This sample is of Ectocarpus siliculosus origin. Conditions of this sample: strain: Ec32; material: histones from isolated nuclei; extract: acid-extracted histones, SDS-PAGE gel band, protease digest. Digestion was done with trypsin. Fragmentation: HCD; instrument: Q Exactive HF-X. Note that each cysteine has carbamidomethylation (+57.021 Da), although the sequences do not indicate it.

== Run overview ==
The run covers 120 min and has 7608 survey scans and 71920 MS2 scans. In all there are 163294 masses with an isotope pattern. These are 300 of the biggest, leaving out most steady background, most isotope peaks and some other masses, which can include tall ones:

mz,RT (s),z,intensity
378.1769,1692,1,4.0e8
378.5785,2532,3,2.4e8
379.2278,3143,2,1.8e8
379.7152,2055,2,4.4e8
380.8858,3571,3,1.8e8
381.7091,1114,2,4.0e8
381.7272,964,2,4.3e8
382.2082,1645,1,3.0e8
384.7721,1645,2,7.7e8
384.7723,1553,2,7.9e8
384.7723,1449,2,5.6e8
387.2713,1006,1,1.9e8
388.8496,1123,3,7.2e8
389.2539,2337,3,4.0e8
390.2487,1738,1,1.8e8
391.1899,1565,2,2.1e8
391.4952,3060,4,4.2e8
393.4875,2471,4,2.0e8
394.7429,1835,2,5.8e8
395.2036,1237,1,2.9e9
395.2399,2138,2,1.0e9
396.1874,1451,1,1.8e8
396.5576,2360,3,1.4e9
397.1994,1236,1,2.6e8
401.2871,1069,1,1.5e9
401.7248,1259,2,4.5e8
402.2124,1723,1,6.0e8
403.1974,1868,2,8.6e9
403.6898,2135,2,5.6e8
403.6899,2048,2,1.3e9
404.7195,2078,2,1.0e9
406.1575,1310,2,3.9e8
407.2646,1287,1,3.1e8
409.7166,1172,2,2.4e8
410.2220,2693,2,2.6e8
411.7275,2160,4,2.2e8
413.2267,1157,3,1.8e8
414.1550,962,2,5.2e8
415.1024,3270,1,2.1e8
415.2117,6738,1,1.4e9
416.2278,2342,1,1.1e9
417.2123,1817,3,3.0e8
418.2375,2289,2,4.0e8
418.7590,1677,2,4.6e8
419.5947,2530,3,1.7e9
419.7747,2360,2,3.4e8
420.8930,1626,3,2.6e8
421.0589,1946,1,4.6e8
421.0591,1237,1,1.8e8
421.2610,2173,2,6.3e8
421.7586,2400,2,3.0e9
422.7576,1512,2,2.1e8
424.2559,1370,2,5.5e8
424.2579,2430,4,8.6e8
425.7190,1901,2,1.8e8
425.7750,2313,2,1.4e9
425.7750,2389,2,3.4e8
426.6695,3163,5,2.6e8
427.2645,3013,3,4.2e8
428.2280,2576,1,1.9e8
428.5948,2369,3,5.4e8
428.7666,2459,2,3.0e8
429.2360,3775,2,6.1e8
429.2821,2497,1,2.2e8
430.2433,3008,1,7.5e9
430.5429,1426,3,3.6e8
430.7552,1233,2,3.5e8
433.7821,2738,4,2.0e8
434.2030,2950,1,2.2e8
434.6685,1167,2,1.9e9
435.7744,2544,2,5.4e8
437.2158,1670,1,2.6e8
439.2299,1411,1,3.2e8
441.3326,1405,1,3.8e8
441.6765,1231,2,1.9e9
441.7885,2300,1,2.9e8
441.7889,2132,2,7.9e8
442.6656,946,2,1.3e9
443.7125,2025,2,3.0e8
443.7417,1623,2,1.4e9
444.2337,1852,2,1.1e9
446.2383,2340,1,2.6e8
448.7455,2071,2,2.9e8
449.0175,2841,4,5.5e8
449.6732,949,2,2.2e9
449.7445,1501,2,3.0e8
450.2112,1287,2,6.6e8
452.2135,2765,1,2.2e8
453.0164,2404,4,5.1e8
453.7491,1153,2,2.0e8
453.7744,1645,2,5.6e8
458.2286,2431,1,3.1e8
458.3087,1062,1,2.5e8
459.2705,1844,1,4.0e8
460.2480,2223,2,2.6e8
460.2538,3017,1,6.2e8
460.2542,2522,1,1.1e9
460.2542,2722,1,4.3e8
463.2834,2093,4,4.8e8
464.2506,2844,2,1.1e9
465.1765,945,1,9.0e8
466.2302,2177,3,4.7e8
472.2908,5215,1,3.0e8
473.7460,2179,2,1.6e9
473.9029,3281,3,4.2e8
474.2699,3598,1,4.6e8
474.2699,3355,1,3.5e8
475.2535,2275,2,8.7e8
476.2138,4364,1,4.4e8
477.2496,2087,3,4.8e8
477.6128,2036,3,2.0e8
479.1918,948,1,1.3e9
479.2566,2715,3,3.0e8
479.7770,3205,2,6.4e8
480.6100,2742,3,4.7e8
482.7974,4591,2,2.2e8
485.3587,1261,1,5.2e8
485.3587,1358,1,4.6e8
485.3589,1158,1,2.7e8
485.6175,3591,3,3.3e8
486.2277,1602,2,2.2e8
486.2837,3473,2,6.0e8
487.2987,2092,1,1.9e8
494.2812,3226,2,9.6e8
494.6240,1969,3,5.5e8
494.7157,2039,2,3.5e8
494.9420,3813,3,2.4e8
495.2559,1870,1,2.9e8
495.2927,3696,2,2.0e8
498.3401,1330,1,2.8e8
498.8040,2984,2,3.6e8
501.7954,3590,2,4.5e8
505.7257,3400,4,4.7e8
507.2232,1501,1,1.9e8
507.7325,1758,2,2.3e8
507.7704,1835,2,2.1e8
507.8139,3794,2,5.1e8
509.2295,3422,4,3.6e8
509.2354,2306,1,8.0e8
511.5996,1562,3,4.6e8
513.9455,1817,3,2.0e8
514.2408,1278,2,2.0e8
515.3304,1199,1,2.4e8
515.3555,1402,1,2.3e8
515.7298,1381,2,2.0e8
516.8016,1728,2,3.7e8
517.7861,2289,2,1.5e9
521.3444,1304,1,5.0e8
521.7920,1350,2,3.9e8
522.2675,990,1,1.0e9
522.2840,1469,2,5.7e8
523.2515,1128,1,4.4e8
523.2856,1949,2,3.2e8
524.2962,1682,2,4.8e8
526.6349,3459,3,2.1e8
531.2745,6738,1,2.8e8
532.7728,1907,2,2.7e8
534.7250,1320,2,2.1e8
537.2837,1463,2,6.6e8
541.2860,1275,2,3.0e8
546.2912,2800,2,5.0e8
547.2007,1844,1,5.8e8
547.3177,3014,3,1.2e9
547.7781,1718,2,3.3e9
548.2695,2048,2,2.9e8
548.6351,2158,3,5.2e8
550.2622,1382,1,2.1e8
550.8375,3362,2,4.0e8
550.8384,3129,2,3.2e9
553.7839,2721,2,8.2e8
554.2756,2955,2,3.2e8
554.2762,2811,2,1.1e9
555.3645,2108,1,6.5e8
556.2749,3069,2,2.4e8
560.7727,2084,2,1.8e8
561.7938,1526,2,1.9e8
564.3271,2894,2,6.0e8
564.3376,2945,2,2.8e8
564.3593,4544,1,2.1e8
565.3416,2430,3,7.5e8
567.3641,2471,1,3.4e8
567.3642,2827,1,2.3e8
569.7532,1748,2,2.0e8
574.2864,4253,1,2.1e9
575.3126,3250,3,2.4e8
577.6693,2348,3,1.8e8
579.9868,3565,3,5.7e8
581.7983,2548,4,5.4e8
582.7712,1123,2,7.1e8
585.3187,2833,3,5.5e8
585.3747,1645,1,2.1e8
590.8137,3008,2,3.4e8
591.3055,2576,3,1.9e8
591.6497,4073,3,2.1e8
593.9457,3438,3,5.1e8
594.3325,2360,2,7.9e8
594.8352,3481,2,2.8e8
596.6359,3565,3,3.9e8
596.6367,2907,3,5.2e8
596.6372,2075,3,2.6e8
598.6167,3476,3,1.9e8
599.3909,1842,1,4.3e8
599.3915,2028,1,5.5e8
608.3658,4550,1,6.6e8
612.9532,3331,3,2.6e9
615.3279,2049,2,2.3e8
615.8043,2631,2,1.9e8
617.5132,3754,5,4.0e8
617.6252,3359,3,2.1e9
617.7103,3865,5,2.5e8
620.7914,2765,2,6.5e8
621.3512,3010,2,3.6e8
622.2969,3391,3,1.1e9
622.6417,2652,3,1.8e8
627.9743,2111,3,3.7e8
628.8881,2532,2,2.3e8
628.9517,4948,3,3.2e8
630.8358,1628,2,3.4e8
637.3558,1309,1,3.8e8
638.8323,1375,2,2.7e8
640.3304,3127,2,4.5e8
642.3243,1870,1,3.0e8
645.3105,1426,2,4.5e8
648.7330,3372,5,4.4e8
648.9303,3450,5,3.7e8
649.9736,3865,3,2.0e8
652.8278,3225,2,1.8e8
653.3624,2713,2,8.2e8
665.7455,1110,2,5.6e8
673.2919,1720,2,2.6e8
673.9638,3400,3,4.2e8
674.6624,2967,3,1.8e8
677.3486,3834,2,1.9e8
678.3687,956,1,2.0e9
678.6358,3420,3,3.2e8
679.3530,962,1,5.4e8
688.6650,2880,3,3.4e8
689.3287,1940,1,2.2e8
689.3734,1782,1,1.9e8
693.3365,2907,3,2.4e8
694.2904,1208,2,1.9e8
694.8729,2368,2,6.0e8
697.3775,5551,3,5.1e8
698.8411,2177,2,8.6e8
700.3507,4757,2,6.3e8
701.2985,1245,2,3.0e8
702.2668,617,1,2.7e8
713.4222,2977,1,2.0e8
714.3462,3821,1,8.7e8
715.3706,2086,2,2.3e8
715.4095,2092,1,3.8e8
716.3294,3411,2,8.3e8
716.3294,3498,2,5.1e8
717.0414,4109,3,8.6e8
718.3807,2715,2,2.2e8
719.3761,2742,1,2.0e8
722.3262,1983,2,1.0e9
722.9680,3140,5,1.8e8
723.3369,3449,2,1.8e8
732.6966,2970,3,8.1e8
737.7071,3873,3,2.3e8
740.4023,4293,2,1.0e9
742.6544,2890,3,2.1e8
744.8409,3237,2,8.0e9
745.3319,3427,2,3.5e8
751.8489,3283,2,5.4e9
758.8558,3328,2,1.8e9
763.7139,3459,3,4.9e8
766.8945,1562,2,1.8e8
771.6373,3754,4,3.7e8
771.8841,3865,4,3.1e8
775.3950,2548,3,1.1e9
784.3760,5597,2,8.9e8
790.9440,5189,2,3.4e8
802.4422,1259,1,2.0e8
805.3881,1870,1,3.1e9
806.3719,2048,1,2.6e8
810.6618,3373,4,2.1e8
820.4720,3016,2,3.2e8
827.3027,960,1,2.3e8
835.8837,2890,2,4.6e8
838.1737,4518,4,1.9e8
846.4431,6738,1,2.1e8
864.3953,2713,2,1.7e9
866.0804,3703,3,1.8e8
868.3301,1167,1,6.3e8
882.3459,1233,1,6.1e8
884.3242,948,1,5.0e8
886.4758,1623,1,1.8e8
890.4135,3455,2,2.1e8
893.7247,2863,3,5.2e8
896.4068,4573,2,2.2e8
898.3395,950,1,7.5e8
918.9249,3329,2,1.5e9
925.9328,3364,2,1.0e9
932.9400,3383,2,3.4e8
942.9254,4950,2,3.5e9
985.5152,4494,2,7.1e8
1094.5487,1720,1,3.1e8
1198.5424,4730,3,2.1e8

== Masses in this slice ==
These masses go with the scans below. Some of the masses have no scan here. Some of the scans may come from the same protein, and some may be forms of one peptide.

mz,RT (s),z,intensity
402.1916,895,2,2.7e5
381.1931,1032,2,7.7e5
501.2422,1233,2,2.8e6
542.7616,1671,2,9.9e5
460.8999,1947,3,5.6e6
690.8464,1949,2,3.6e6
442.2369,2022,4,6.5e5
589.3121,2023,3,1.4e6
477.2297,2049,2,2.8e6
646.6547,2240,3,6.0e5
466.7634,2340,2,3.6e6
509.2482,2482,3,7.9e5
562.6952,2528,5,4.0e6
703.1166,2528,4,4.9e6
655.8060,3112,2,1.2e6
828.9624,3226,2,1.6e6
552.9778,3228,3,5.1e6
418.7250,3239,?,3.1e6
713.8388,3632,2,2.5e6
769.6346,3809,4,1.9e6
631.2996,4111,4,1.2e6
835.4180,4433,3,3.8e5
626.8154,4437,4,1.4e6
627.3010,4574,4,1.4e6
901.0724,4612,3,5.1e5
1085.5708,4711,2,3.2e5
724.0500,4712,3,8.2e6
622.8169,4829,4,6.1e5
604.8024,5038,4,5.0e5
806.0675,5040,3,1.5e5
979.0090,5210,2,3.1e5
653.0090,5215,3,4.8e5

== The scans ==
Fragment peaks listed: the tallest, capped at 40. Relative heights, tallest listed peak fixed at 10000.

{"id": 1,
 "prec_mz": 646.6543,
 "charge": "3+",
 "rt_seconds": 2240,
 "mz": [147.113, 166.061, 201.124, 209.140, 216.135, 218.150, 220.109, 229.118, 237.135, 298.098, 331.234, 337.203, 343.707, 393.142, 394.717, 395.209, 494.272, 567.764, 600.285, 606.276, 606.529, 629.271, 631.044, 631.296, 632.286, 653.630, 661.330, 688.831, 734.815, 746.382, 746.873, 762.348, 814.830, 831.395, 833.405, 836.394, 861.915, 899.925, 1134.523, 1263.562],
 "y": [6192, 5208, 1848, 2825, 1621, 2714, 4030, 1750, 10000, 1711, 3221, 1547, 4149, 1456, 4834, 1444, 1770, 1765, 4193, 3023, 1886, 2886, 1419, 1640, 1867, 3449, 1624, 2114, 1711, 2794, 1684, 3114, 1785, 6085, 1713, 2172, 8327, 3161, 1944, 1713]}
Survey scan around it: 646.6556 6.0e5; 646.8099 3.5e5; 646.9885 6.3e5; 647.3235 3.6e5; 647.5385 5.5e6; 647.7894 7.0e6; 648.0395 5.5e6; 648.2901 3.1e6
Possible peptides:
#1 SKGCGIVEYEDIR[+14.0157]GANR, probability 0.50
Labelled peaks: 216.135 [b2]; 831.395 [b8]; 833.405 [y14++]; 861.915 [y15++]

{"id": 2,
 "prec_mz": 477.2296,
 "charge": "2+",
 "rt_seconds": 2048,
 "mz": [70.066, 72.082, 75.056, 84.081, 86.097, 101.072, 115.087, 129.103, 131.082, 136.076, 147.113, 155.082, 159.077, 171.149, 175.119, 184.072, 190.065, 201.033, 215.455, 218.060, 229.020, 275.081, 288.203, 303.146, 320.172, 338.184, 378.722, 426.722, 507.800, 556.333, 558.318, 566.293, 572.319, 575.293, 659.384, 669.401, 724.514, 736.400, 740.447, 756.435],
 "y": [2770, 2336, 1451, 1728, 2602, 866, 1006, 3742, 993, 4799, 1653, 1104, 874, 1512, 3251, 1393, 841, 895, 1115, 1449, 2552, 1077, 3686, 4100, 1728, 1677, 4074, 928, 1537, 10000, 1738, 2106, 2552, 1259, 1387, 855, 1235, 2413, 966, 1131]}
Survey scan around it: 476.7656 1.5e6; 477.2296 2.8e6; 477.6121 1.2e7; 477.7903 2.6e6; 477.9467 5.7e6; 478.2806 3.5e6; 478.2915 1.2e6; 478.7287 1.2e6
Possible peptides:
#1 GCGIVEYR, probability 0.99
Labelled peaks: 72.082 [imm V]; 86.097 [imm L/I]; 136.076 [imm Y]; 175.119 [y1]; 190.065 [a2]; 218.060 [b2]; 275.081 [b3]; 320.172 [y2-H2O]; 338.184 [y2]; 566.293 [y4]; 736.400 [y6]

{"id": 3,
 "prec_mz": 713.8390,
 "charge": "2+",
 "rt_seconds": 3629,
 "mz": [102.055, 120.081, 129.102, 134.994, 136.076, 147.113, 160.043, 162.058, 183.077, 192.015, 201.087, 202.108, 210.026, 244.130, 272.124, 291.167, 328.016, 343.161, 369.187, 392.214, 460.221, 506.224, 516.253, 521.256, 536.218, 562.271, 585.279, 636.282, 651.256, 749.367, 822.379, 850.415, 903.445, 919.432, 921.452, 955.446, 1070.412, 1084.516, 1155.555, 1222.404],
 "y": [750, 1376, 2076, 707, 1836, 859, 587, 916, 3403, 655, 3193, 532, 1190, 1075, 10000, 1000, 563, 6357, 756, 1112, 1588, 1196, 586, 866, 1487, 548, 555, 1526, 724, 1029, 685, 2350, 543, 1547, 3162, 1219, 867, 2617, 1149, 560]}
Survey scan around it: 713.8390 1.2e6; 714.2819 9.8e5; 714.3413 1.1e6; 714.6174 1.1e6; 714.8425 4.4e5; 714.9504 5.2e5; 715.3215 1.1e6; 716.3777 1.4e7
Possible peptides:
#1 [+42.0106]-SAAAYATIDETSGK, probability 0.99
Labelled peaks: 102.055 [a1]; 129.102 [y1-H2O]; 136.076 [imm Y]; 147.113 [y1]; 183.077 [b2-H2O]; 201.087 [b2]; 244.130 [a3]; 272.124 [b3]; 291.167 [y3]; 343.161 [b4]; 392.214 [y4]; 506.224 [b5]; 521.256 [y5]; 636.282 [y6]; 749.367 [y7]; 850.415 [y8]; 903.445 [y9-H2O]; 921.452 [y9]; 1084.516 [y10]; 1155.555 [y11]

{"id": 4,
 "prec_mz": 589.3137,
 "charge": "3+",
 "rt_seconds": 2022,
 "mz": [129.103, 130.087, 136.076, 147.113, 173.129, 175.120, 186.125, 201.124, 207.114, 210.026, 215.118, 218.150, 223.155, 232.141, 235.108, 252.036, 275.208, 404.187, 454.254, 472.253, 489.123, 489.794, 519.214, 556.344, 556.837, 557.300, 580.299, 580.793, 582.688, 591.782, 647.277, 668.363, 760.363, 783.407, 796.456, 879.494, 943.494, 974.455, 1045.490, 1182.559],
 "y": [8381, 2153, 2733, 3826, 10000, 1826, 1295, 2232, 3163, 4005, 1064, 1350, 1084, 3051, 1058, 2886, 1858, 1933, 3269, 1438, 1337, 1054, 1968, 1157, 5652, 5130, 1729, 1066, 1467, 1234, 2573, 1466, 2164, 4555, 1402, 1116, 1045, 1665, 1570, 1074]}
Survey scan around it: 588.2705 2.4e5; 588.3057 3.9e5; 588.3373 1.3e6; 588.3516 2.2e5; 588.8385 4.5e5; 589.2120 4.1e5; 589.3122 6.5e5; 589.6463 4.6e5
Possible peptides:
#1 TVGKVVHADVLQDGDGR, probability 0.99
Labelled peaks: 173.129 [a2]; 175.120 [y1]; 201.124 [b2]; 232.141 [y2]; 404.187 [y4]; 454.254 [b9++]; 519.214 [y5]; 591.782 [y11++]; 647.277 [y6]; 760.363 [y7]; 783.407 [y15++]; 974.455 [y9]; 1045.490 [y10]; 1182.559 [y11]

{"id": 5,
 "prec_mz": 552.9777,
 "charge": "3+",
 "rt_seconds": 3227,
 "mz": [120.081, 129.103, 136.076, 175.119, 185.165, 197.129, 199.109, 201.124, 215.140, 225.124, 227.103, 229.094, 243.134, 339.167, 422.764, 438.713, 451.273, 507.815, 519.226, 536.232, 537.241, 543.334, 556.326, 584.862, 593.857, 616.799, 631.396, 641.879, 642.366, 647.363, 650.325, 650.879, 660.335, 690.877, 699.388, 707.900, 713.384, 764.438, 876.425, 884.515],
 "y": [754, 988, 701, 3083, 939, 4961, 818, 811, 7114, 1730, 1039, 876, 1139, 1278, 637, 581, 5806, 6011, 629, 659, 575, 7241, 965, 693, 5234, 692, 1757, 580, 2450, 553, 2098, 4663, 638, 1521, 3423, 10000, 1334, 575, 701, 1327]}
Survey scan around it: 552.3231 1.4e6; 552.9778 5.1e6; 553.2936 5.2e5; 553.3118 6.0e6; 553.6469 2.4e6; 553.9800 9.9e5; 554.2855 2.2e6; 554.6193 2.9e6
Possible peptides:
#1 ELNNTALGGRPIFVR, probability 0.99
Labelled peaks: 120.081 [imm F]; 175.119 [y1]; 215.140 [a2]; 225.124 [b2-H2O]; 229.094 [NN internal]; 243.134 [b2]; 339.167 [b3-H2O]; 422.764 [y7++]; 451.273 [y8++]; 507.815 [y9++]; 543.334 [y10++]; 593.857 [y11++]; 631.396 [y5]; 641.879 [y12-H2O++]; 642.366 [y12-NH3++]; 650.879 [y12++]; 699.388 [y13-NH3++]; 707.900 [y13++]; 764.438 [y14++]; 884.515 [y8-NH3]

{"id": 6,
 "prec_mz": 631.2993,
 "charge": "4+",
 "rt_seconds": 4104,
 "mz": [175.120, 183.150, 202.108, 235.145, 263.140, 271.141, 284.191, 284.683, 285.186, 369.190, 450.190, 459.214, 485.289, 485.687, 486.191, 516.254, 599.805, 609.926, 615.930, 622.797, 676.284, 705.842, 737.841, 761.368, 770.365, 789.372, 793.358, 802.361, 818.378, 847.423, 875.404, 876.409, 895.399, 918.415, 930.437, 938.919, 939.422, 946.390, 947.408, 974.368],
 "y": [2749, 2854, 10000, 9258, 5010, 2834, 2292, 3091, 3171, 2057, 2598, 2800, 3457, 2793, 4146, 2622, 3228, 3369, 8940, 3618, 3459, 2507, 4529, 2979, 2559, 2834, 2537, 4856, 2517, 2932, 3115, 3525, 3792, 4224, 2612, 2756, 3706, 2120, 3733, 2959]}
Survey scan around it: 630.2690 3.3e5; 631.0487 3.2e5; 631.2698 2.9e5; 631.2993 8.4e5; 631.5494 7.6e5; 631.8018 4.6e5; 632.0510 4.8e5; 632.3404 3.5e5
Possible peptides:
#1 VYVGNLSWETEWQDLKDHM[+15.9949]R, probability 0.90
Labelled peaks: 175.120 [y1]; 235.145 [a2]; 263.140 [b2]; 271.141 [VGN internal]; 459.214 [y3]; 622.797 [y9++]; 705.842 [y11-CH4SO++]; 737.841 [y11++]; 770.365 [y12-CH4SO++]; 793.358 [y12-H2O++]; 802.361 [y12++]; 895.399 [y13++]; 938.919 [y14++]; 939.422 [y14++ 13C]

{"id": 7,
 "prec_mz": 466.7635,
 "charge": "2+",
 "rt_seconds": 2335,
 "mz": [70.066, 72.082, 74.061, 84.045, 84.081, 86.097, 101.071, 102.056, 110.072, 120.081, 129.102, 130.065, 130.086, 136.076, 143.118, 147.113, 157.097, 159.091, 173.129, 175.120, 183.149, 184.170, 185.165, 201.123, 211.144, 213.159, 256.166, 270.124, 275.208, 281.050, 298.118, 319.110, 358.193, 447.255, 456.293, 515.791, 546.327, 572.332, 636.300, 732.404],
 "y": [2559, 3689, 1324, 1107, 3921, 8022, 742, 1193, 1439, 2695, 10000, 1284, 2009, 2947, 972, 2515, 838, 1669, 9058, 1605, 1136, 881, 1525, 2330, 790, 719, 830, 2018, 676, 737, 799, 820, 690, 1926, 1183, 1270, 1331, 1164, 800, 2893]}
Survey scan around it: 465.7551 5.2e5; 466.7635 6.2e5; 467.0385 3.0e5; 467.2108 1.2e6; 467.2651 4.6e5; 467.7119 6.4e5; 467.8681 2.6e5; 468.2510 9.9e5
Possible peptides:
#1 TVWVSGGVK, probability 0.99
Labelled peaks: 72.082 [imm V]; 74.061 [a1]; 84.081 [imm K-NH3]; 129.102 [y1-H2O]; 130.086 [y1-NH3]; 147.113 [y1]; 159.091 [imm W]; 173.129 [a2]; 201.123 [b2]; 358.193 [y7-NH3++]; 447.255 [y5]; 546.327 [y6]; 732.404 [y7]

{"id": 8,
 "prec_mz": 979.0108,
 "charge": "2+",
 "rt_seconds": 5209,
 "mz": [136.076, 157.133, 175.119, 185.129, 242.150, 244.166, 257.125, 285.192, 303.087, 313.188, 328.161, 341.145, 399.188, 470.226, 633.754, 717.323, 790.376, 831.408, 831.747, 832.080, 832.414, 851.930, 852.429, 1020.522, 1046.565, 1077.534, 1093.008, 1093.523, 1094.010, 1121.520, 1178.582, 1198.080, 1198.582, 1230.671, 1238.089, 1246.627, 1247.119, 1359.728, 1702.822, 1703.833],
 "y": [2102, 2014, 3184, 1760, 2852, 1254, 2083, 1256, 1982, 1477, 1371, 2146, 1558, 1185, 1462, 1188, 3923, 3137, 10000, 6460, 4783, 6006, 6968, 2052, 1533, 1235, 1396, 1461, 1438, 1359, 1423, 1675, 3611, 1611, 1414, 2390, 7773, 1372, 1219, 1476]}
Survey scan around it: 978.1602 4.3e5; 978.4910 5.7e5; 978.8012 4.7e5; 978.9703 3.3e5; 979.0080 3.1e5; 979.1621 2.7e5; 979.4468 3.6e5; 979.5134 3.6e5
Possible peptides:
#1 TPAEAQEAINTLLDTELK, probability 0.90
Labelled peaks: 242.150 [a3]; 399.188 [b4]; 470.226 [b5]; 1046.565 [y9]; 1230.671 [y11]; 1359.728 [y12]

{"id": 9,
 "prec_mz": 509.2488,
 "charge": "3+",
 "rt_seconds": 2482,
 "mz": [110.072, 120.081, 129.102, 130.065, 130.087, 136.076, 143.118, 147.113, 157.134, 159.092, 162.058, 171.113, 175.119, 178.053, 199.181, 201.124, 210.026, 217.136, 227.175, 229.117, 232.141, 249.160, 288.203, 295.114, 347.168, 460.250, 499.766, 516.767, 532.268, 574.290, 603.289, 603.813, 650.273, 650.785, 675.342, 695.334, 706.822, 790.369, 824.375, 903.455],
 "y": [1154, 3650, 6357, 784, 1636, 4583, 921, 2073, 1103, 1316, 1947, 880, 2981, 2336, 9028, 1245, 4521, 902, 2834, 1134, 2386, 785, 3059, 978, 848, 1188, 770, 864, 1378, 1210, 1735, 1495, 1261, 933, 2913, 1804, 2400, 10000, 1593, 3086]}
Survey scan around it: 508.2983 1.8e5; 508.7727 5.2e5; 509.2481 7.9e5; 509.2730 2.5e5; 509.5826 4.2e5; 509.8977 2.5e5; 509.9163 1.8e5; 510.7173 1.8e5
Possible peptides:
#1 SKGCGIVEYEDIR, probability 0.98
Labelled peaks: 136.076 [imm Y]; 175.119 [y1]; 288.203 [y2]; 532.268 [y4]; 603.289 [b6]; 695.334 [y5]; 824.375 [y6]

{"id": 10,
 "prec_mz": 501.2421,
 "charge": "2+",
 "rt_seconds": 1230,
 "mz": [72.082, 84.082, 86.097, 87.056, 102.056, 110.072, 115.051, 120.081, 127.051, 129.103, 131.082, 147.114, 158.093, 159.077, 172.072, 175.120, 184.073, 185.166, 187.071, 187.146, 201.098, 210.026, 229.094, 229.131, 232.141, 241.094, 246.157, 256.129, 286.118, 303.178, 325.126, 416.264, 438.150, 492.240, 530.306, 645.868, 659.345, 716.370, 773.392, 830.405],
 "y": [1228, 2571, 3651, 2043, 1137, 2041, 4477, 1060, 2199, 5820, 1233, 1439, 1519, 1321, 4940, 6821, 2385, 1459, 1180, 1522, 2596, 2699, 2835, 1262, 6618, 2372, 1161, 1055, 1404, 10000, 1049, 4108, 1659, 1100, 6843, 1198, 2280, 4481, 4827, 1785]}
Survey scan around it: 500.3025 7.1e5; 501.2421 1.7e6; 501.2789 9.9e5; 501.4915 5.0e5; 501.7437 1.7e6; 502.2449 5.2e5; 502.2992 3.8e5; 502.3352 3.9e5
Possible peptides:
#1 GGGGGGENLAGR, probability 0.99
Labelled peaks: 86.097 [imm L/I]; 87.056 [a2]; 102.056 [imm E]; 115.051 [b2]; 158.093 [y1-NH3]; 159.077 [GE-CO internal]; 172.072 [b3]; 175.120 [y1]; 187.071 [GE internal]; 201.098 [a4]; 229.094 [b4]; 232.141 [y2]; 286.118 [b5]; 303.178 [y3]; 325.126 [b6-H2O]; 416.264 [y4]; 492.240 [p-H2O++]; 530.306 [y5]; 659.345 [y6]; 716.370 [y7]; 773.392 [y8]

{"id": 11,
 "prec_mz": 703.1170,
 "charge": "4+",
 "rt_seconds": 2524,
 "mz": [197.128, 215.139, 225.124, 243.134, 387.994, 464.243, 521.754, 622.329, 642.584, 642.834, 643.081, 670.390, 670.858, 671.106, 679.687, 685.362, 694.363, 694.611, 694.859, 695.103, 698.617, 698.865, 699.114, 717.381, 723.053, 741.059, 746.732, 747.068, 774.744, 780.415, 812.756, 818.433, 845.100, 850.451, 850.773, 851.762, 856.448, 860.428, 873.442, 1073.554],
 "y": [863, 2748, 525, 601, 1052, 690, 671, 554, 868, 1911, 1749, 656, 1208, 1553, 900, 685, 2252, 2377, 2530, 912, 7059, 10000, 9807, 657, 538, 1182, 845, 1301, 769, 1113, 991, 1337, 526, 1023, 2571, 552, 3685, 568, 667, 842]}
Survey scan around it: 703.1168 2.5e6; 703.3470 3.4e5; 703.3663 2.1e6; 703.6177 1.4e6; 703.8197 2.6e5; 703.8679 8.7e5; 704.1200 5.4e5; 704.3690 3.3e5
Possible peptides:
#1 ELNNTALGGRPIFVREDREQQNPR, probability 0.90
Labelled peaks: 215.139 [a2]; 225.124 [b2-H2O]; 243.134 [b2]; 464.243 [y7++]; 521.754 [y8++]; 642.584 [y22++++]; 642.834 [y22++++ 13C]; 643.081 [y22++++ 13C2]; 670.858 [y23++++]; 671.106 [y23++++ 13C]; 685.362 [y17+++]; 698.617 [p-H2O++++]; 698.865 [p-NH3++++]; 699.114 [p-NH3++++ 13C]; 723.053 [y18+++]; 746.732 [y19+++]; 747.068 [y19+++ 13C]; 780.415 [y20+++]; 818.433 [y21+++]; 856.448 [y22+++]

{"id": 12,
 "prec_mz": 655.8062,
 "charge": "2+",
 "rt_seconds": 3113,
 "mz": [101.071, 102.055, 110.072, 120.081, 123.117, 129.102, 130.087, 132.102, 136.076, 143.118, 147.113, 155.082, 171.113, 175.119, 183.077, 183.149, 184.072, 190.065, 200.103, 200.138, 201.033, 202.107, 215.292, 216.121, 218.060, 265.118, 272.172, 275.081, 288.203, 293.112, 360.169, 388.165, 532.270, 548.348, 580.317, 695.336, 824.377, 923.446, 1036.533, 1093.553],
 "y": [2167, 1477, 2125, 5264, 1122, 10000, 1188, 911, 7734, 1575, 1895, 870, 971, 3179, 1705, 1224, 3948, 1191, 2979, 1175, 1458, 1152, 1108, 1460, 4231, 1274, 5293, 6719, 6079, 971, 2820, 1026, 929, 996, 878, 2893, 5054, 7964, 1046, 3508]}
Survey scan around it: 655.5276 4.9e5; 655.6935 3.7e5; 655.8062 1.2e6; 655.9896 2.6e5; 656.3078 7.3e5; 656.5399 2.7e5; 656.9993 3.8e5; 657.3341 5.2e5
Against scan 9, this peptide measures about 215.13 Da lighter. Shared peaks include that scan's y1, y2, y4, y5 and y6. Shifted by that mass: scan 9's b6 to 388.165 (b4 here).
Possible peptides:
#1 GCGIVEYEDIR, probability 0.99
Labelled peaks: 102.055 [imm E]; 136.076 [imm Y]; 143.118 [GI-CO internal]; 171.113 [GI internal]; 175.119 [y1]; 190.065 [a2]; 218.060 [b2]; 265.118 [EY-CO internal]; 275.081 [b3]; 288.203 [y2]; 293.112 [EY internal]; 360.169 [a4]; 388.165 [b4]; 532.270 [y4]; 695.336 [y5]; 824.377 [y6]; 923.446 [y7]; 1036.533 [y8]; 1093.553 [y9]

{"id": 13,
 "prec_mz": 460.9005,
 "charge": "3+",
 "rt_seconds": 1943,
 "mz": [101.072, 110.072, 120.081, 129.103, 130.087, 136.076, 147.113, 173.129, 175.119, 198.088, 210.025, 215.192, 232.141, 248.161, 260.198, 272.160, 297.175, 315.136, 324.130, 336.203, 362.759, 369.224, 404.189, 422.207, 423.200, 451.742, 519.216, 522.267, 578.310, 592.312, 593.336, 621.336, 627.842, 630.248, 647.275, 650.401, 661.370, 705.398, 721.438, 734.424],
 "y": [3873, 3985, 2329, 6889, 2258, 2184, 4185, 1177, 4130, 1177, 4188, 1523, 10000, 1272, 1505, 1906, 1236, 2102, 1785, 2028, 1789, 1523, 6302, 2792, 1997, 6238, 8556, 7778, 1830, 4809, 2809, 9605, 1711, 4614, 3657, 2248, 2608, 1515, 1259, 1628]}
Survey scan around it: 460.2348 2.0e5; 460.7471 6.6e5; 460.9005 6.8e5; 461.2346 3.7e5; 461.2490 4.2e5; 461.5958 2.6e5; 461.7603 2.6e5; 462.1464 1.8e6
Relative to scan 4, the neutral mass is about 385.24 Da lighter. Recurring here: that scan's y1, y2, y4, y5 and y6.
Possible peptides:
#1 VVHADVLQDGDGR, probability 0.99
Labelled peaks: 101.072 [imm Q]; 110.072 [imm H]; 175.119 [y1]; 232.141 [y2]; 315.136 [y6-H2O++]; 324.130 [HAD internal]; 336.203 [b3]; 404.189 [y4]; 423.200 [VHAD internal]; 519.216 [y5]; 522.267 [b5]; 621.336 [b6]; 630.248 [y6-NH3]; 647.275 [y6]; 734.424 [b7]

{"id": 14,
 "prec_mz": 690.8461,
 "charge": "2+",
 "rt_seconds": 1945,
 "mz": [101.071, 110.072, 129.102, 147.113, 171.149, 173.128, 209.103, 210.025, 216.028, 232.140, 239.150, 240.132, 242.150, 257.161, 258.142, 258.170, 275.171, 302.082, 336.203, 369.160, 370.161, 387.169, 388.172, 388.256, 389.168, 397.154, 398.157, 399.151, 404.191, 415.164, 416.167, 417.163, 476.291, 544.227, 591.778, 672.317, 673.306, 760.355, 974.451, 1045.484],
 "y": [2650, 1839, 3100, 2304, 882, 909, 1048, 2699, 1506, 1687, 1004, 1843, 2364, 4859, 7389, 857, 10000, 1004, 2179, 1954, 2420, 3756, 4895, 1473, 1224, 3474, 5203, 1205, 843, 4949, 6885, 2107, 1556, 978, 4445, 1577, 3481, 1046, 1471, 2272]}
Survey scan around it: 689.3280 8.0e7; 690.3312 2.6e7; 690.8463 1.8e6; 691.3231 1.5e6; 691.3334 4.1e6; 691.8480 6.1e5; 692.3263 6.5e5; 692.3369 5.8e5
The same neutral mass as scan 13, at another charge and at about the same time. Shared peaks include scan 13's b3, y2 and y4.
Possible peptides:
#1 VVHADVLQDGDGR, probability 0.99
Labelled peaks: 101.071 [imm Q]; 110.072 [imm H]; 171.149 [a2]; 232.140 [y2]; 336.203 [b3]; 404.191 [y4]; 591.778 [y11++]; 760.355 [y7]; 974.451 [y9]; 1045.484 [y10]

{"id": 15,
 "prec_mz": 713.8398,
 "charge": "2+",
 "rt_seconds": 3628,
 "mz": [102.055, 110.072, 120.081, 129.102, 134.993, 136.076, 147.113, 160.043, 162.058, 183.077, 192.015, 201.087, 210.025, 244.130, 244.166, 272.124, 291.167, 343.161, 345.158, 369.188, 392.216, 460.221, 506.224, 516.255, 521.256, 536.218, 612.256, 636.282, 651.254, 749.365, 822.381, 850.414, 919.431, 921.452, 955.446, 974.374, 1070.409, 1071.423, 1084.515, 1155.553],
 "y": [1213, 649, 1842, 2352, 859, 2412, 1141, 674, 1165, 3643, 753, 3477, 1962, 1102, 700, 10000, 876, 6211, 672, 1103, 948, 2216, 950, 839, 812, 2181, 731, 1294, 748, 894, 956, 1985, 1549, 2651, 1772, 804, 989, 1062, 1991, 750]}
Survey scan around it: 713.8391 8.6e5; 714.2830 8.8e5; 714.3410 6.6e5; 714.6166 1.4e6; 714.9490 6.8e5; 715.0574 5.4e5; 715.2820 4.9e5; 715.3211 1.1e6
Same precursor as scan 3 and at about the same time. The peaks in common include that scan's y4, y5, y6, y7, y8, y9, y10 and y11.
Possible peptides:
#1 [+42.0106]-SAAAYATIDETSGK, probability 0.99
Labelled peaks: 102.055 [a1]; 129.102 [y1-H2O]; 136.076 [imm Y]; 147.113 [y1]; 183.077 [b2-H2O]; 201.087 [b2]; 244.130 [a3]; 272.124 [b3]; 291.167 [y3]; 343.161 [b4]; 392.216 [y4]; 506.224 [b5]; 521.256 [y5]; 636.282 [y6]; 749.365 [y7]; 850.414 [y8]; 921.452 [y9]; 1084.515 [y10]; 1155.553 [y11]

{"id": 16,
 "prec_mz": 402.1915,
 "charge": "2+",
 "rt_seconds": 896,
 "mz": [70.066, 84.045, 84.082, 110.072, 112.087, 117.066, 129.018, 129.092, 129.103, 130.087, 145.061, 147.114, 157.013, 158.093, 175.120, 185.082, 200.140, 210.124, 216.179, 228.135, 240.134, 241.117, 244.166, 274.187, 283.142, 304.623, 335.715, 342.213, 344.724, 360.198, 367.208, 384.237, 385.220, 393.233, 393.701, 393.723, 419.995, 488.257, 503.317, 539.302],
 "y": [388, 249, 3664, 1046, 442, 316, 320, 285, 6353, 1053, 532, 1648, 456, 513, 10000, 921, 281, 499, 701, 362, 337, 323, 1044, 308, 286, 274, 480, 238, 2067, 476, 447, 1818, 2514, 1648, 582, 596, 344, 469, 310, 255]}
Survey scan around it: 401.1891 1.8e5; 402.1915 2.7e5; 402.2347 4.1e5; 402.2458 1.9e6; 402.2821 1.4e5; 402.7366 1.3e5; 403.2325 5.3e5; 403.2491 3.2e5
Possible peptides:
#1 GSGNQNAR, probability 0.95
Labelled peaks: 84.045 [imm Q-NH3]; 112.087 [imm R-NH3]; 117.066 [a2]; 145.061 [b2]; 158.093 [y1-NH3]; 175.120 [y1]; 360.198 [y3]; 488.257 [y4]

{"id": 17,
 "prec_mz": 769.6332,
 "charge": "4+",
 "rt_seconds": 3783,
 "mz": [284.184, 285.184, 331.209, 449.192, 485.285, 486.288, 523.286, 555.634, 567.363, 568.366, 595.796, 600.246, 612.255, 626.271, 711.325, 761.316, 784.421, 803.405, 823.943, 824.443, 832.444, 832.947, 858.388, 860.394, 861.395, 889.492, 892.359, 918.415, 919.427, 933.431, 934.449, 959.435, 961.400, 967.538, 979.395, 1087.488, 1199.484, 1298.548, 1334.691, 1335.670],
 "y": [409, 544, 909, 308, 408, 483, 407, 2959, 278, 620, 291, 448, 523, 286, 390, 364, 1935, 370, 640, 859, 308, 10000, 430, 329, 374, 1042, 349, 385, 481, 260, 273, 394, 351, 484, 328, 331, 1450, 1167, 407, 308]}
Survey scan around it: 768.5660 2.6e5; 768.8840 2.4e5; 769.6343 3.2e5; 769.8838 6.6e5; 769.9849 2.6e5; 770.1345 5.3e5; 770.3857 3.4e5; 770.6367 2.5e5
Possible peptides: no reliable match

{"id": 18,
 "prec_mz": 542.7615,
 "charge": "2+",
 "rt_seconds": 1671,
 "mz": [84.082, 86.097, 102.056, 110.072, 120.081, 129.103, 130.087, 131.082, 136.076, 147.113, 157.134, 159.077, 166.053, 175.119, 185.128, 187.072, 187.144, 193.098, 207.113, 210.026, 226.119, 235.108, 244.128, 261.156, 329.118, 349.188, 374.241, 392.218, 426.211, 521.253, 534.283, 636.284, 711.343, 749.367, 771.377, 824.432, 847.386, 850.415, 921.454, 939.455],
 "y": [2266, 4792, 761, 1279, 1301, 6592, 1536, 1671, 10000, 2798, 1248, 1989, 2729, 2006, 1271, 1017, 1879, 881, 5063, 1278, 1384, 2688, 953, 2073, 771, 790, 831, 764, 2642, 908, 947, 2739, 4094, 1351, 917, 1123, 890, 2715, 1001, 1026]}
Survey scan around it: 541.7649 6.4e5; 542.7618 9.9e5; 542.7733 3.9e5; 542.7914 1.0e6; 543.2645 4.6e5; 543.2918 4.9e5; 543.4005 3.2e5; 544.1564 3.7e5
Compared with scan 3, this peptide measures about 342.16 Da lighter. Shared peaks include that scan's y1, y4, y5, y6, y7, y8 and y9.
Possible peptides:
#1 YATIDETSGK, probability 0.99
Labelled peaks: 84.082 [imm K-NH3]; 86.097 [imm L/I]; 102.056 [imm E]; 129.103 [y1-H2O]; 130.087 [y1-NH3]; 136.076 [imm Y]; 147.113 [y1]; 207.113 [a2]; 235.108 [b2]; 392.218 [y4]; 521.253 [y5]; 636.284 [y6]; 749.367 [y7]; 850.415 [y8]; 921.454 [y9]

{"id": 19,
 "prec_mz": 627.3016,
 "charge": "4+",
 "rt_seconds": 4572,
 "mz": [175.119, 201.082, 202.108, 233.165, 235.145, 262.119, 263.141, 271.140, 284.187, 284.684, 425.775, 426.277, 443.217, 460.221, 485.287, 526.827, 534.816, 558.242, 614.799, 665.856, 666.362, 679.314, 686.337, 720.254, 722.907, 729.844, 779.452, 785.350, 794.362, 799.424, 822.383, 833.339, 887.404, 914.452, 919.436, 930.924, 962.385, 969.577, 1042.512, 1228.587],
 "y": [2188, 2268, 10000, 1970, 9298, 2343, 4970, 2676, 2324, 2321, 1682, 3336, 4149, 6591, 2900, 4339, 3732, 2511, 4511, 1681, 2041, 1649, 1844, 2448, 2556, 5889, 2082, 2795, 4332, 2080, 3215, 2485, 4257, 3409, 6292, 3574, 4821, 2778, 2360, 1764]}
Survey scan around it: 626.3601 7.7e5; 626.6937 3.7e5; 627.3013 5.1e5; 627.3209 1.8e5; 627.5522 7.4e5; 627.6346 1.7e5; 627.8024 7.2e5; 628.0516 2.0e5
Compared with scan 6, the neutral mass is about 15.99 Da lighter. Recurring here: that scan's b2 and y1. Moved by the same mass, divided by the ion's charge: that scan's y3 to 443.217, y9++ to 614.799, y11++ to 729.844, y12++ to 794.362, y13++ to 887.404.
Possible peptides:
#1 VYVGNLSWETEWQDLKDHMR, probability 0.99
Labelled peaks: 175.119 [y1]; 235.145 [a2]; 263.141 [b2]; 271.140 [VGN internal]; 443.217 [y3]; 558.242 [y4]; 614.799 [y9++]; 679.314 [y10++]; 686.337 [y5]; 729.844 [y11++]; 785.350 [y12-H2O++]; 794.362 [y12++]; 799.424 [y6]; 887.404 [y13++]; 914.452 [y7]; 930.924 [y14++]; 1042.512 [y8]; 1228.587 [y9]

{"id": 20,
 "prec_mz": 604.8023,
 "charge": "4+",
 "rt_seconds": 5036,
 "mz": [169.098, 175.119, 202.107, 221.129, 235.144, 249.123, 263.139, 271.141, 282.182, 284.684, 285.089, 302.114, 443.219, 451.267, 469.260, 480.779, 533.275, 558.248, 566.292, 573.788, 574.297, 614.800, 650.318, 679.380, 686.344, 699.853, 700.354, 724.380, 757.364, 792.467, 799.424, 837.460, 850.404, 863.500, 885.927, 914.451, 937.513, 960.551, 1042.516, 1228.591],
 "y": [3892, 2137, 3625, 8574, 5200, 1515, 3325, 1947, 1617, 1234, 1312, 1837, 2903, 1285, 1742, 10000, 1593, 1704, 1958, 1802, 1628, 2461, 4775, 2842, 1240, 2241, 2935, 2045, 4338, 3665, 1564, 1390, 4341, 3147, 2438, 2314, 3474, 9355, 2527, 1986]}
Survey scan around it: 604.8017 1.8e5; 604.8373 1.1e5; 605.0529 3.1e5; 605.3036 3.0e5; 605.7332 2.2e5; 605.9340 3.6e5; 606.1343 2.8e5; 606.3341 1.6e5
Possible peptides:
#1 VYVGNLAWDVAWQDLKDHMR, probability 0.99
Labelled peaks: 175.119 [y1]; 235.144 [a2]; 263.139 [b2]; 271.141 [VGN internal]; 302.114 [WD internal]; 443.219 [y3]; 533.275 [b5]; 558.248 [y4]; 614.800 [y9++]; 650.318 [y10++]; 686.344 [y5]; 699.853 [y11++]; 700.354 [y11++ 13C]; 757.364 [y12++]; 799.424 [y6]; 850.404 [y13++]; 885.927 [y14++]; 914.451 [y7]; 1042.516 [y8]; 1228.591 [y9]
Further peaks fit a co-eluting peptide: TFPALLDLYR (2+, m/z 604.84): 249.123 [b2]; 451.267 [y3]; 566.292 [y4]; 679.380 [y5]; 792.467 [y6]; 863.500 [y7]; 960.551 [y8]

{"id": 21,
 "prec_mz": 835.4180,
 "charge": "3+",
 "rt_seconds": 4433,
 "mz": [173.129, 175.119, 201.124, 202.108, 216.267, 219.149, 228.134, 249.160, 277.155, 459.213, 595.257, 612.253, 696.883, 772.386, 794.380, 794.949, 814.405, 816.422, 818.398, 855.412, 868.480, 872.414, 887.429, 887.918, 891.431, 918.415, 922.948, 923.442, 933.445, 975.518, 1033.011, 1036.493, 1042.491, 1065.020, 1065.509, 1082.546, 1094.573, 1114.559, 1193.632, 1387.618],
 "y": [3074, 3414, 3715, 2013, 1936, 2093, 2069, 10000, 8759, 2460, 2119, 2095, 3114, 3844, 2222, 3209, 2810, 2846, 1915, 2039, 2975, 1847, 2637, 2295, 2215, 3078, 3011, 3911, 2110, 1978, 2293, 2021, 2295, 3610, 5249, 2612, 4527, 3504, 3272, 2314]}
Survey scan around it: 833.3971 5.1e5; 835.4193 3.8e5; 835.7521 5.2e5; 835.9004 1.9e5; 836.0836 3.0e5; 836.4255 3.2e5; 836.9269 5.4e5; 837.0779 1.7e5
Possible peptides:
#1 IYVGNLAWTVEWQELKDHM[+15.9949]R, probability 0.90
Labelled peaks: 175.119 [y1]; 249.160 [a2]; 277.155 [b2]; 459.213 [y3]; 794.380 [y12++]; 887.429 [y13++]; 922.948 [y14++]; 923.442 [y14++ 13C]; 1033.011 [y17-CH4SO++]; 1036.493 [y16++]; 1065.020 [y17++]; 1082.546 [y18-CH4SO++]; 1114.559 [y18++]; 1387.618 [y10]

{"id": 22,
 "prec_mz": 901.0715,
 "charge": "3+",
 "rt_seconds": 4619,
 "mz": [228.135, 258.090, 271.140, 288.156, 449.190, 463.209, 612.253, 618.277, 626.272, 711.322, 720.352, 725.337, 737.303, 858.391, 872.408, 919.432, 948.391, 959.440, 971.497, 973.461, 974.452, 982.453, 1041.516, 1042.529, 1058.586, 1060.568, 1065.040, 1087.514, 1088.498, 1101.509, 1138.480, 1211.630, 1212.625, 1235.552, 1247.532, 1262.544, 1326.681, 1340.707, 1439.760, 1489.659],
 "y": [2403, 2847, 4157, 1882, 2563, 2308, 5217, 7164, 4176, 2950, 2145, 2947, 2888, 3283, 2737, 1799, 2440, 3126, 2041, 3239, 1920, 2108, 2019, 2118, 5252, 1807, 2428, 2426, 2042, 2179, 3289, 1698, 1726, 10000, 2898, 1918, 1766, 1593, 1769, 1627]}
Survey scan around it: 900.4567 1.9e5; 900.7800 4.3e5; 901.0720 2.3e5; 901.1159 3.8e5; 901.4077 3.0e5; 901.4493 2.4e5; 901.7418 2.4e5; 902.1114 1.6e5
Possible peptides:
#1 GAVTDDYLFLNPCPPGSTCHPNPTA, probability 0.90
Labelled peaks: 228.135 [b3]; 288.156 [y3]; 618.277 [y12++]; 858.391 [y23+++]; 982.453 [b9]; 1235.552 [y12]; 1247.532 [b23-NH3++]

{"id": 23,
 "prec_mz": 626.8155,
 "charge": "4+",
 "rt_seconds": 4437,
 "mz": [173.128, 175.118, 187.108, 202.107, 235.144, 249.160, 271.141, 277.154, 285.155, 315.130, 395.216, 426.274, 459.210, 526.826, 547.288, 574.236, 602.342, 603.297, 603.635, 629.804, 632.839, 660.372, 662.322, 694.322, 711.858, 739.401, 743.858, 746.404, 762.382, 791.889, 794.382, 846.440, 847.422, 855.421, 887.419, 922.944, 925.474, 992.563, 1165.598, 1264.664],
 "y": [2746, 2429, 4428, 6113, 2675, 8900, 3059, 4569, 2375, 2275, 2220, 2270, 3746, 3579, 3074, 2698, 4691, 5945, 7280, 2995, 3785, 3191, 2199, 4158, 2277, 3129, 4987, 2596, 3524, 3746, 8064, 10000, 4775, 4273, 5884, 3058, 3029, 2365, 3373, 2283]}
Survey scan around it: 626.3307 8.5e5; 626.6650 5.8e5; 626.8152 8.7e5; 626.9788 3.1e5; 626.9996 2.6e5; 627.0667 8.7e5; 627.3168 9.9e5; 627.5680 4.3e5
The same neutral mass as scan 21, at another charge and at about the same time. Recurring here: that scan's b2, y1, y3, y12++, y13++ and y14++.
Possible peptides:
#1 IYVGNLAWTVEWQELKDHM[+15.9949]R, probability 0.99
Labelled peaks: 175.118 [y1]; 249.160 [a2]; 271.141 [VGN internal]; 277.154 [b2]; 285.155 [GNL internal]; 395.216 [y3-CH4SO]; 459.210 [y3]; 547.288 [b5]; 574.236 [y4]; 629.804 [y9++]; 660.372 [b6]; 662.322 [y10-CH4SO++]; 694.322 [y10++]; 711.858 [y11-CH4SO++]; 743.858 [y11++]; 762.382 [y12-CH4SO++]; 794.382 [y12++]; 855.421 [y13-CH4SO++]; 887.419 [y13++]; 922.944 [y14++]

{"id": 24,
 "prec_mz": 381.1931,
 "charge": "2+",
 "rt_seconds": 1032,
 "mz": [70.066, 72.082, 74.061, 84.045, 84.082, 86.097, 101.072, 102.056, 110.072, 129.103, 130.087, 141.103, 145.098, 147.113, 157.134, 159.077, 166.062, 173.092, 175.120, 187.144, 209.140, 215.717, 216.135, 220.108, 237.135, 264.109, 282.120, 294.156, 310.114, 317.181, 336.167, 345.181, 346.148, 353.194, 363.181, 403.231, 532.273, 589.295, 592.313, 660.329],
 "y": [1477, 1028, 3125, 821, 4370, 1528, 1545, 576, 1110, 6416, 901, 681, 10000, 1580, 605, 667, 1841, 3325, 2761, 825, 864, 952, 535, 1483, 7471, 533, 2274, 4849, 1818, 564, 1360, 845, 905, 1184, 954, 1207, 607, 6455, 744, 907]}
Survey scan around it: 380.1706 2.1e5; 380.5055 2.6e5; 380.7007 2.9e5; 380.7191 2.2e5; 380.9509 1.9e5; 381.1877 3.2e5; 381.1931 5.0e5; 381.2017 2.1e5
Possible peptides:
#1 TAGEVER, probability 0.99
Labelled peaks: 72.082 [imm V]; 74.061 [a1]; 84.045 [imm E-H2O]; 102.056 [imm E]; 145.098 [a2]; 173.092 [b2]; 175.120 [y1]; 403.231 [y3]; 532.273 [y4]; 589.295 [y5]; 660.329 [y6]

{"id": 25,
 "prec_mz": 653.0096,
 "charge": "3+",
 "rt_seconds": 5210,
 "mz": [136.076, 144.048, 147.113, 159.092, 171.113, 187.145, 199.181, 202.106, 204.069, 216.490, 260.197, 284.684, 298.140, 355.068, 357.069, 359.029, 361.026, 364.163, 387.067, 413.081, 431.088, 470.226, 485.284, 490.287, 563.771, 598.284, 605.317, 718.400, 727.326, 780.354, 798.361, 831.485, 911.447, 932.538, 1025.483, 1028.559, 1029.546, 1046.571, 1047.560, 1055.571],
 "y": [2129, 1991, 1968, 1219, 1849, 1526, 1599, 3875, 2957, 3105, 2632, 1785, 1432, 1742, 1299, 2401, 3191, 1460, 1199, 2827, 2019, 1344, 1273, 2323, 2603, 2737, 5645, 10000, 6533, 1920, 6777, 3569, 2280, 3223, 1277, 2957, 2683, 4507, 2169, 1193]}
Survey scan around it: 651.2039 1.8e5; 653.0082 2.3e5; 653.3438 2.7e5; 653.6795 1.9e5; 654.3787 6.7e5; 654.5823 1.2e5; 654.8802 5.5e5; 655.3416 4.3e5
Possible peptides:
#1 TPAEAQEAINTLLDTELK, probability 0.98
Labelled peaks: 147.113 [y1]; 171.113 [a2]; 260.197 [y2]; 298.140 [PAE internal]; 470.226 [b5]; 490.287 [y4]; 598.284 [b6]; 605.317 [y5]; 718.400 [y6]; 727.326 [b7]; 780.354 [b8-H2O]; 798.361 [b8]; 831.485 [y7]; 911.447 [b9]; 932.538 [y8]; 1025.483 [b10]; 1028.559 [y9-H2O]; 1029.546 [y9-NH3]; 1046.571 [y9]

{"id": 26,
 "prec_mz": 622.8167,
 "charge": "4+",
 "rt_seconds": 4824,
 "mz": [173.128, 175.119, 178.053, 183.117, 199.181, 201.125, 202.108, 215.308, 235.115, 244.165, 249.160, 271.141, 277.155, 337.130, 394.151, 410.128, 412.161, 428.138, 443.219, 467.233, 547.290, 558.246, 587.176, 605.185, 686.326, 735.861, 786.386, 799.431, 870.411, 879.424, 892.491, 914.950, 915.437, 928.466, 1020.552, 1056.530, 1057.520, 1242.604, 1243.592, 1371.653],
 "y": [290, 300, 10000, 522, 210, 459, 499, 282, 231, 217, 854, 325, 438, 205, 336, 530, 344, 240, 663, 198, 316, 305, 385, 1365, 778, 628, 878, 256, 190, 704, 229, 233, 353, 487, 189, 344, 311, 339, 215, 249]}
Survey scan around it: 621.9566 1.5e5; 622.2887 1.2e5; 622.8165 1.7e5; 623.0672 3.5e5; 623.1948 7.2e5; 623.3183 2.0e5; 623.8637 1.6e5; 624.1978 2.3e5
Compared with scan 21, this peptide measures about 15.99 Da lighter. The peaks in common include scan 21's b2 and y1. Shifted by that mass, divided by the ion's charge: that scan's y3 to 443.219, y10 to 1371.653, y12++ to 786.386, y13++ to 879.424, y14++ to 914.950.
Possible peptides:
#1 IYVGNLAWTVEWQELKDHMR, probability 0.99
Labelled peaks: 175.119 [y1]; 249.160 [a2]; 271.141 [VGN internal]; 277.155 [b2]; 443.219 [y3]; 547.290 [b5]; 558.246 [y4]; 686.326 [y10++]; 735.861 [y11++]; 786.386 [y12++]; 799.431 [y6]; 870.411 [y13-H2O++]; 879.424 [y13++]; 914.950 [y14++]; 928.466 [y7]; 1056.530 [y8]; 1242.604 [y9]; 1371.653 [y10]

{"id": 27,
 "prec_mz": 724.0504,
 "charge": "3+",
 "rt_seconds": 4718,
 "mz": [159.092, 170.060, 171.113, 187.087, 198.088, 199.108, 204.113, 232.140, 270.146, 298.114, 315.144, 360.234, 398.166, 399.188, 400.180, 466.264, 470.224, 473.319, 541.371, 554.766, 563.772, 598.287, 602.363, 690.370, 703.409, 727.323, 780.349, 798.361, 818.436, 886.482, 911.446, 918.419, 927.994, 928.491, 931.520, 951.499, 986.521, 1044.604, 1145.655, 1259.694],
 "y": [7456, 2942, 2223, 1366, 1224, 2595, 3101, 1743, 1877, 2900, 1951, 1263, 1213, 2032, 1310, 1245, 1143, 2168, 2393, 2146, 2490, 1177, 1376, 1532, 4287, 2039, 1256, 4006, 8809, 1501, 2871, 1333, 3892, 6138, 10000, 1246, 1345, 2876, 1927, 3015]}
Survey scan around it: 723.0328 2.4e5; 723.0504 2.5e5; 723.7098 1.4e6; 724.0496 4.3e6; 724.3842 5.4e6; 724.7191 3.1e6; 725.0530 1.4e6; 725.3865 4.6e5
Compared with scan 8, the neutral mass is about 213.12 Da heavier. Shared peaks include that scan's b4 and b5. Shifted by that mass: that scan's y9 to 1259.694 (y11 here).
Possible peptides:
#1 TPAEAQEAINTLLDTELKGR, probability 0.98
Labelled peaks: 171.113 [a2]; 199.108 [b2]; 232.140 [y2]; 270.146 [b3]; 360.234 [y3]; 399.188 [b4]; 400.180 [AEAQ internal]; 466.264 [y8++]; 470.224 [b5]; 473.319 [y4]; 598.287 [b6]; 602.363 [y5]; 690.370 [y19+++]; 703.409 [y6]; 727.323 [b7]; 780.349 [b8-H2O]; 798.361 [b8]; 818.436 [y7]; 886.482 [y16++]; 911.446 [b9]; 931.520 [y8]; 986.521 [y18++]; 1044.604 [y9]; 1145.655 [y10]; 1259.694 [y11]

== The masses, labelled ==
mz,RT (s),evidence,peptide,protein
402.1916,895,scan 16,GSGNQNAR,RRM domain-containing protein (D8LGN3)
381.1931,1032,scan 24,TAGEVER,RRM domain-containing protein (D8LGN3)
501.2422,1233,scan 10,GGGGGGENLAGR,RRM domain-containing protein (D8LGN3)
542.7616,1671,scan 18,YATIDETSGK,Uncharacterized protein (D7G417)
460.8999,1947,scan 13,VVHADVLQDGDGR,RRM domain-containing protein (D8LGN3)
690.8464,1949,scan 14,VVHADVLQDGDGR,RRM domain-containing protein (D8LGN3)
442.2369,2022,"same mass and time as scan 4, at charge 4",TVGKVVHADVLQDGDGR,RRM domain-containing protein (D8LGN3)
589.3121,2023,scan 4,TVGKVVHADVLQDGDGR,RRM domain-containing protein (D8LGN3)
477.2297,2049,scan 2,GCGIVEYR,RRM domain-containing protein (D8LGN3)
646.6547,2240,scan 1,SKGCGIVEYEDIR[+14.0157]GANR (only a guess),"RRM domain-containing protein (D8LGN3), if the peptide is right"
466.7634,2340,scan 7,TVWVSGGVK,Uncharacterized protein (D7G417)
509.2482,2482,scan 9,SKGCGIVEYEDIR,RRM domain-containing protein (D8LGN3)
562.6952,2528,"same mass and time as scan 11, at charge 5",ELNNTALGGRPIFVREDREQQNPR,RRM domain-containing protein (D8LGN3)
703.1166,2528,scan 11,ELNNTALGGRPIFVREDREQQNPR,RRM domain-containing protein (D8LGN3)
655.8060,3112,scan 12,GCGIVEYEDIR,RRM domain-containing protein (D8LGN3)
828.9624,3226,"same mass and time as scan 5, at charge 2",ELNNTALGGRPIFVR,RRM domain-containing protein (D8LGN3)
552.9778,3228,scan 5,ELNNTALGGRPIFVR,RRM domain-containing protein (D8LGN3)
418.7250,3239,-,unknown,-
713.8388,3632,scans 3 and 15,[+42.0106]-SAAAYATIDETSGK,Uncharacterized protein (D7G417)
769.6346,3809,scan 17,unknown,-
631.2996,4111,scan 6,VYVGNLSWETEWQDLKDHM[+15.9949]R,RRM domain-containing protein (D8LGN3)
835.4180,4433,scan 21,IYVGNLAWTVEWQELKDHM[+15.9949]R,RRM domain-containing protein (D8LGN3)
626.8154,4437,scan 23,IYVGNLAWTVEWQELKDHM[+15.9949]R,RRM domain-containing protein (D8LGN3)
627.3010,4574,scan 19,VYVGNLSWETEWQDLKDHMR,RRM domain-containing protein (D8LGN3)
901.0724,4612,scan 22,GAVTDDYLFLNPCPPGSTCHPNPTA,Uncharacterized protein (D7G417)
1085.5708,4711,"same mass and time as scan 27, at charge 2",TPAEAQEAINTLLDTELKGR,RRM domain-containing protein (D8LGN3)
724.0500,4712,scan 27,TPAEAQEAINTLLDTELKGR,RRM domain-containing protein (D8LGN3)
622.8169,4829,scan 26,IYVGNLAWTVEWQELKDHMR,RRM domain-containing protein (D8LGN3)
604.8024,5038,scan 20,VYVGNLAWDVAWQDLKDHMR,RRM domain-containing protein (D8LGN3)
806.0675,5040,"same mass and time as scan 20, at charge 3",VYVGNLAWDVAWQDLKDHMR,RRM domain-containing protein (D8LGN3)
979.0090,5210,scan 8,TPAEAQEAINTLLDTELK,RRM domain-containing protein (D8LGN3)
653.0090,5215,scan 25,TPAEAQEAINTLLDTELK,RRM domain-containing protein (D8LGN3)

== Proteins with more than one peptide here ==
- Scans 2, 4, 5, 6, 8, 9, 10, 11, 12, 13, 14, 16, 19, 20, 21, 23, 24, 25, 26 and 27: 15 peptides of RRM domain-containing protein (Esi_0174_0047, D8LGN3). These scans cover residues 51-70, 90-117, 145-172, 316-365, 373-396, 415-426 and 448-454 of its 555 residues. Scan 1 may belong here too.
- Scans 3, 7, 15, 18 and 22: 4 peptides of Uncharacterized protein (Esi_0054_0100, D7G417). These scans cover residues 2-15, 74-82 and 87-111 of its 111 residues.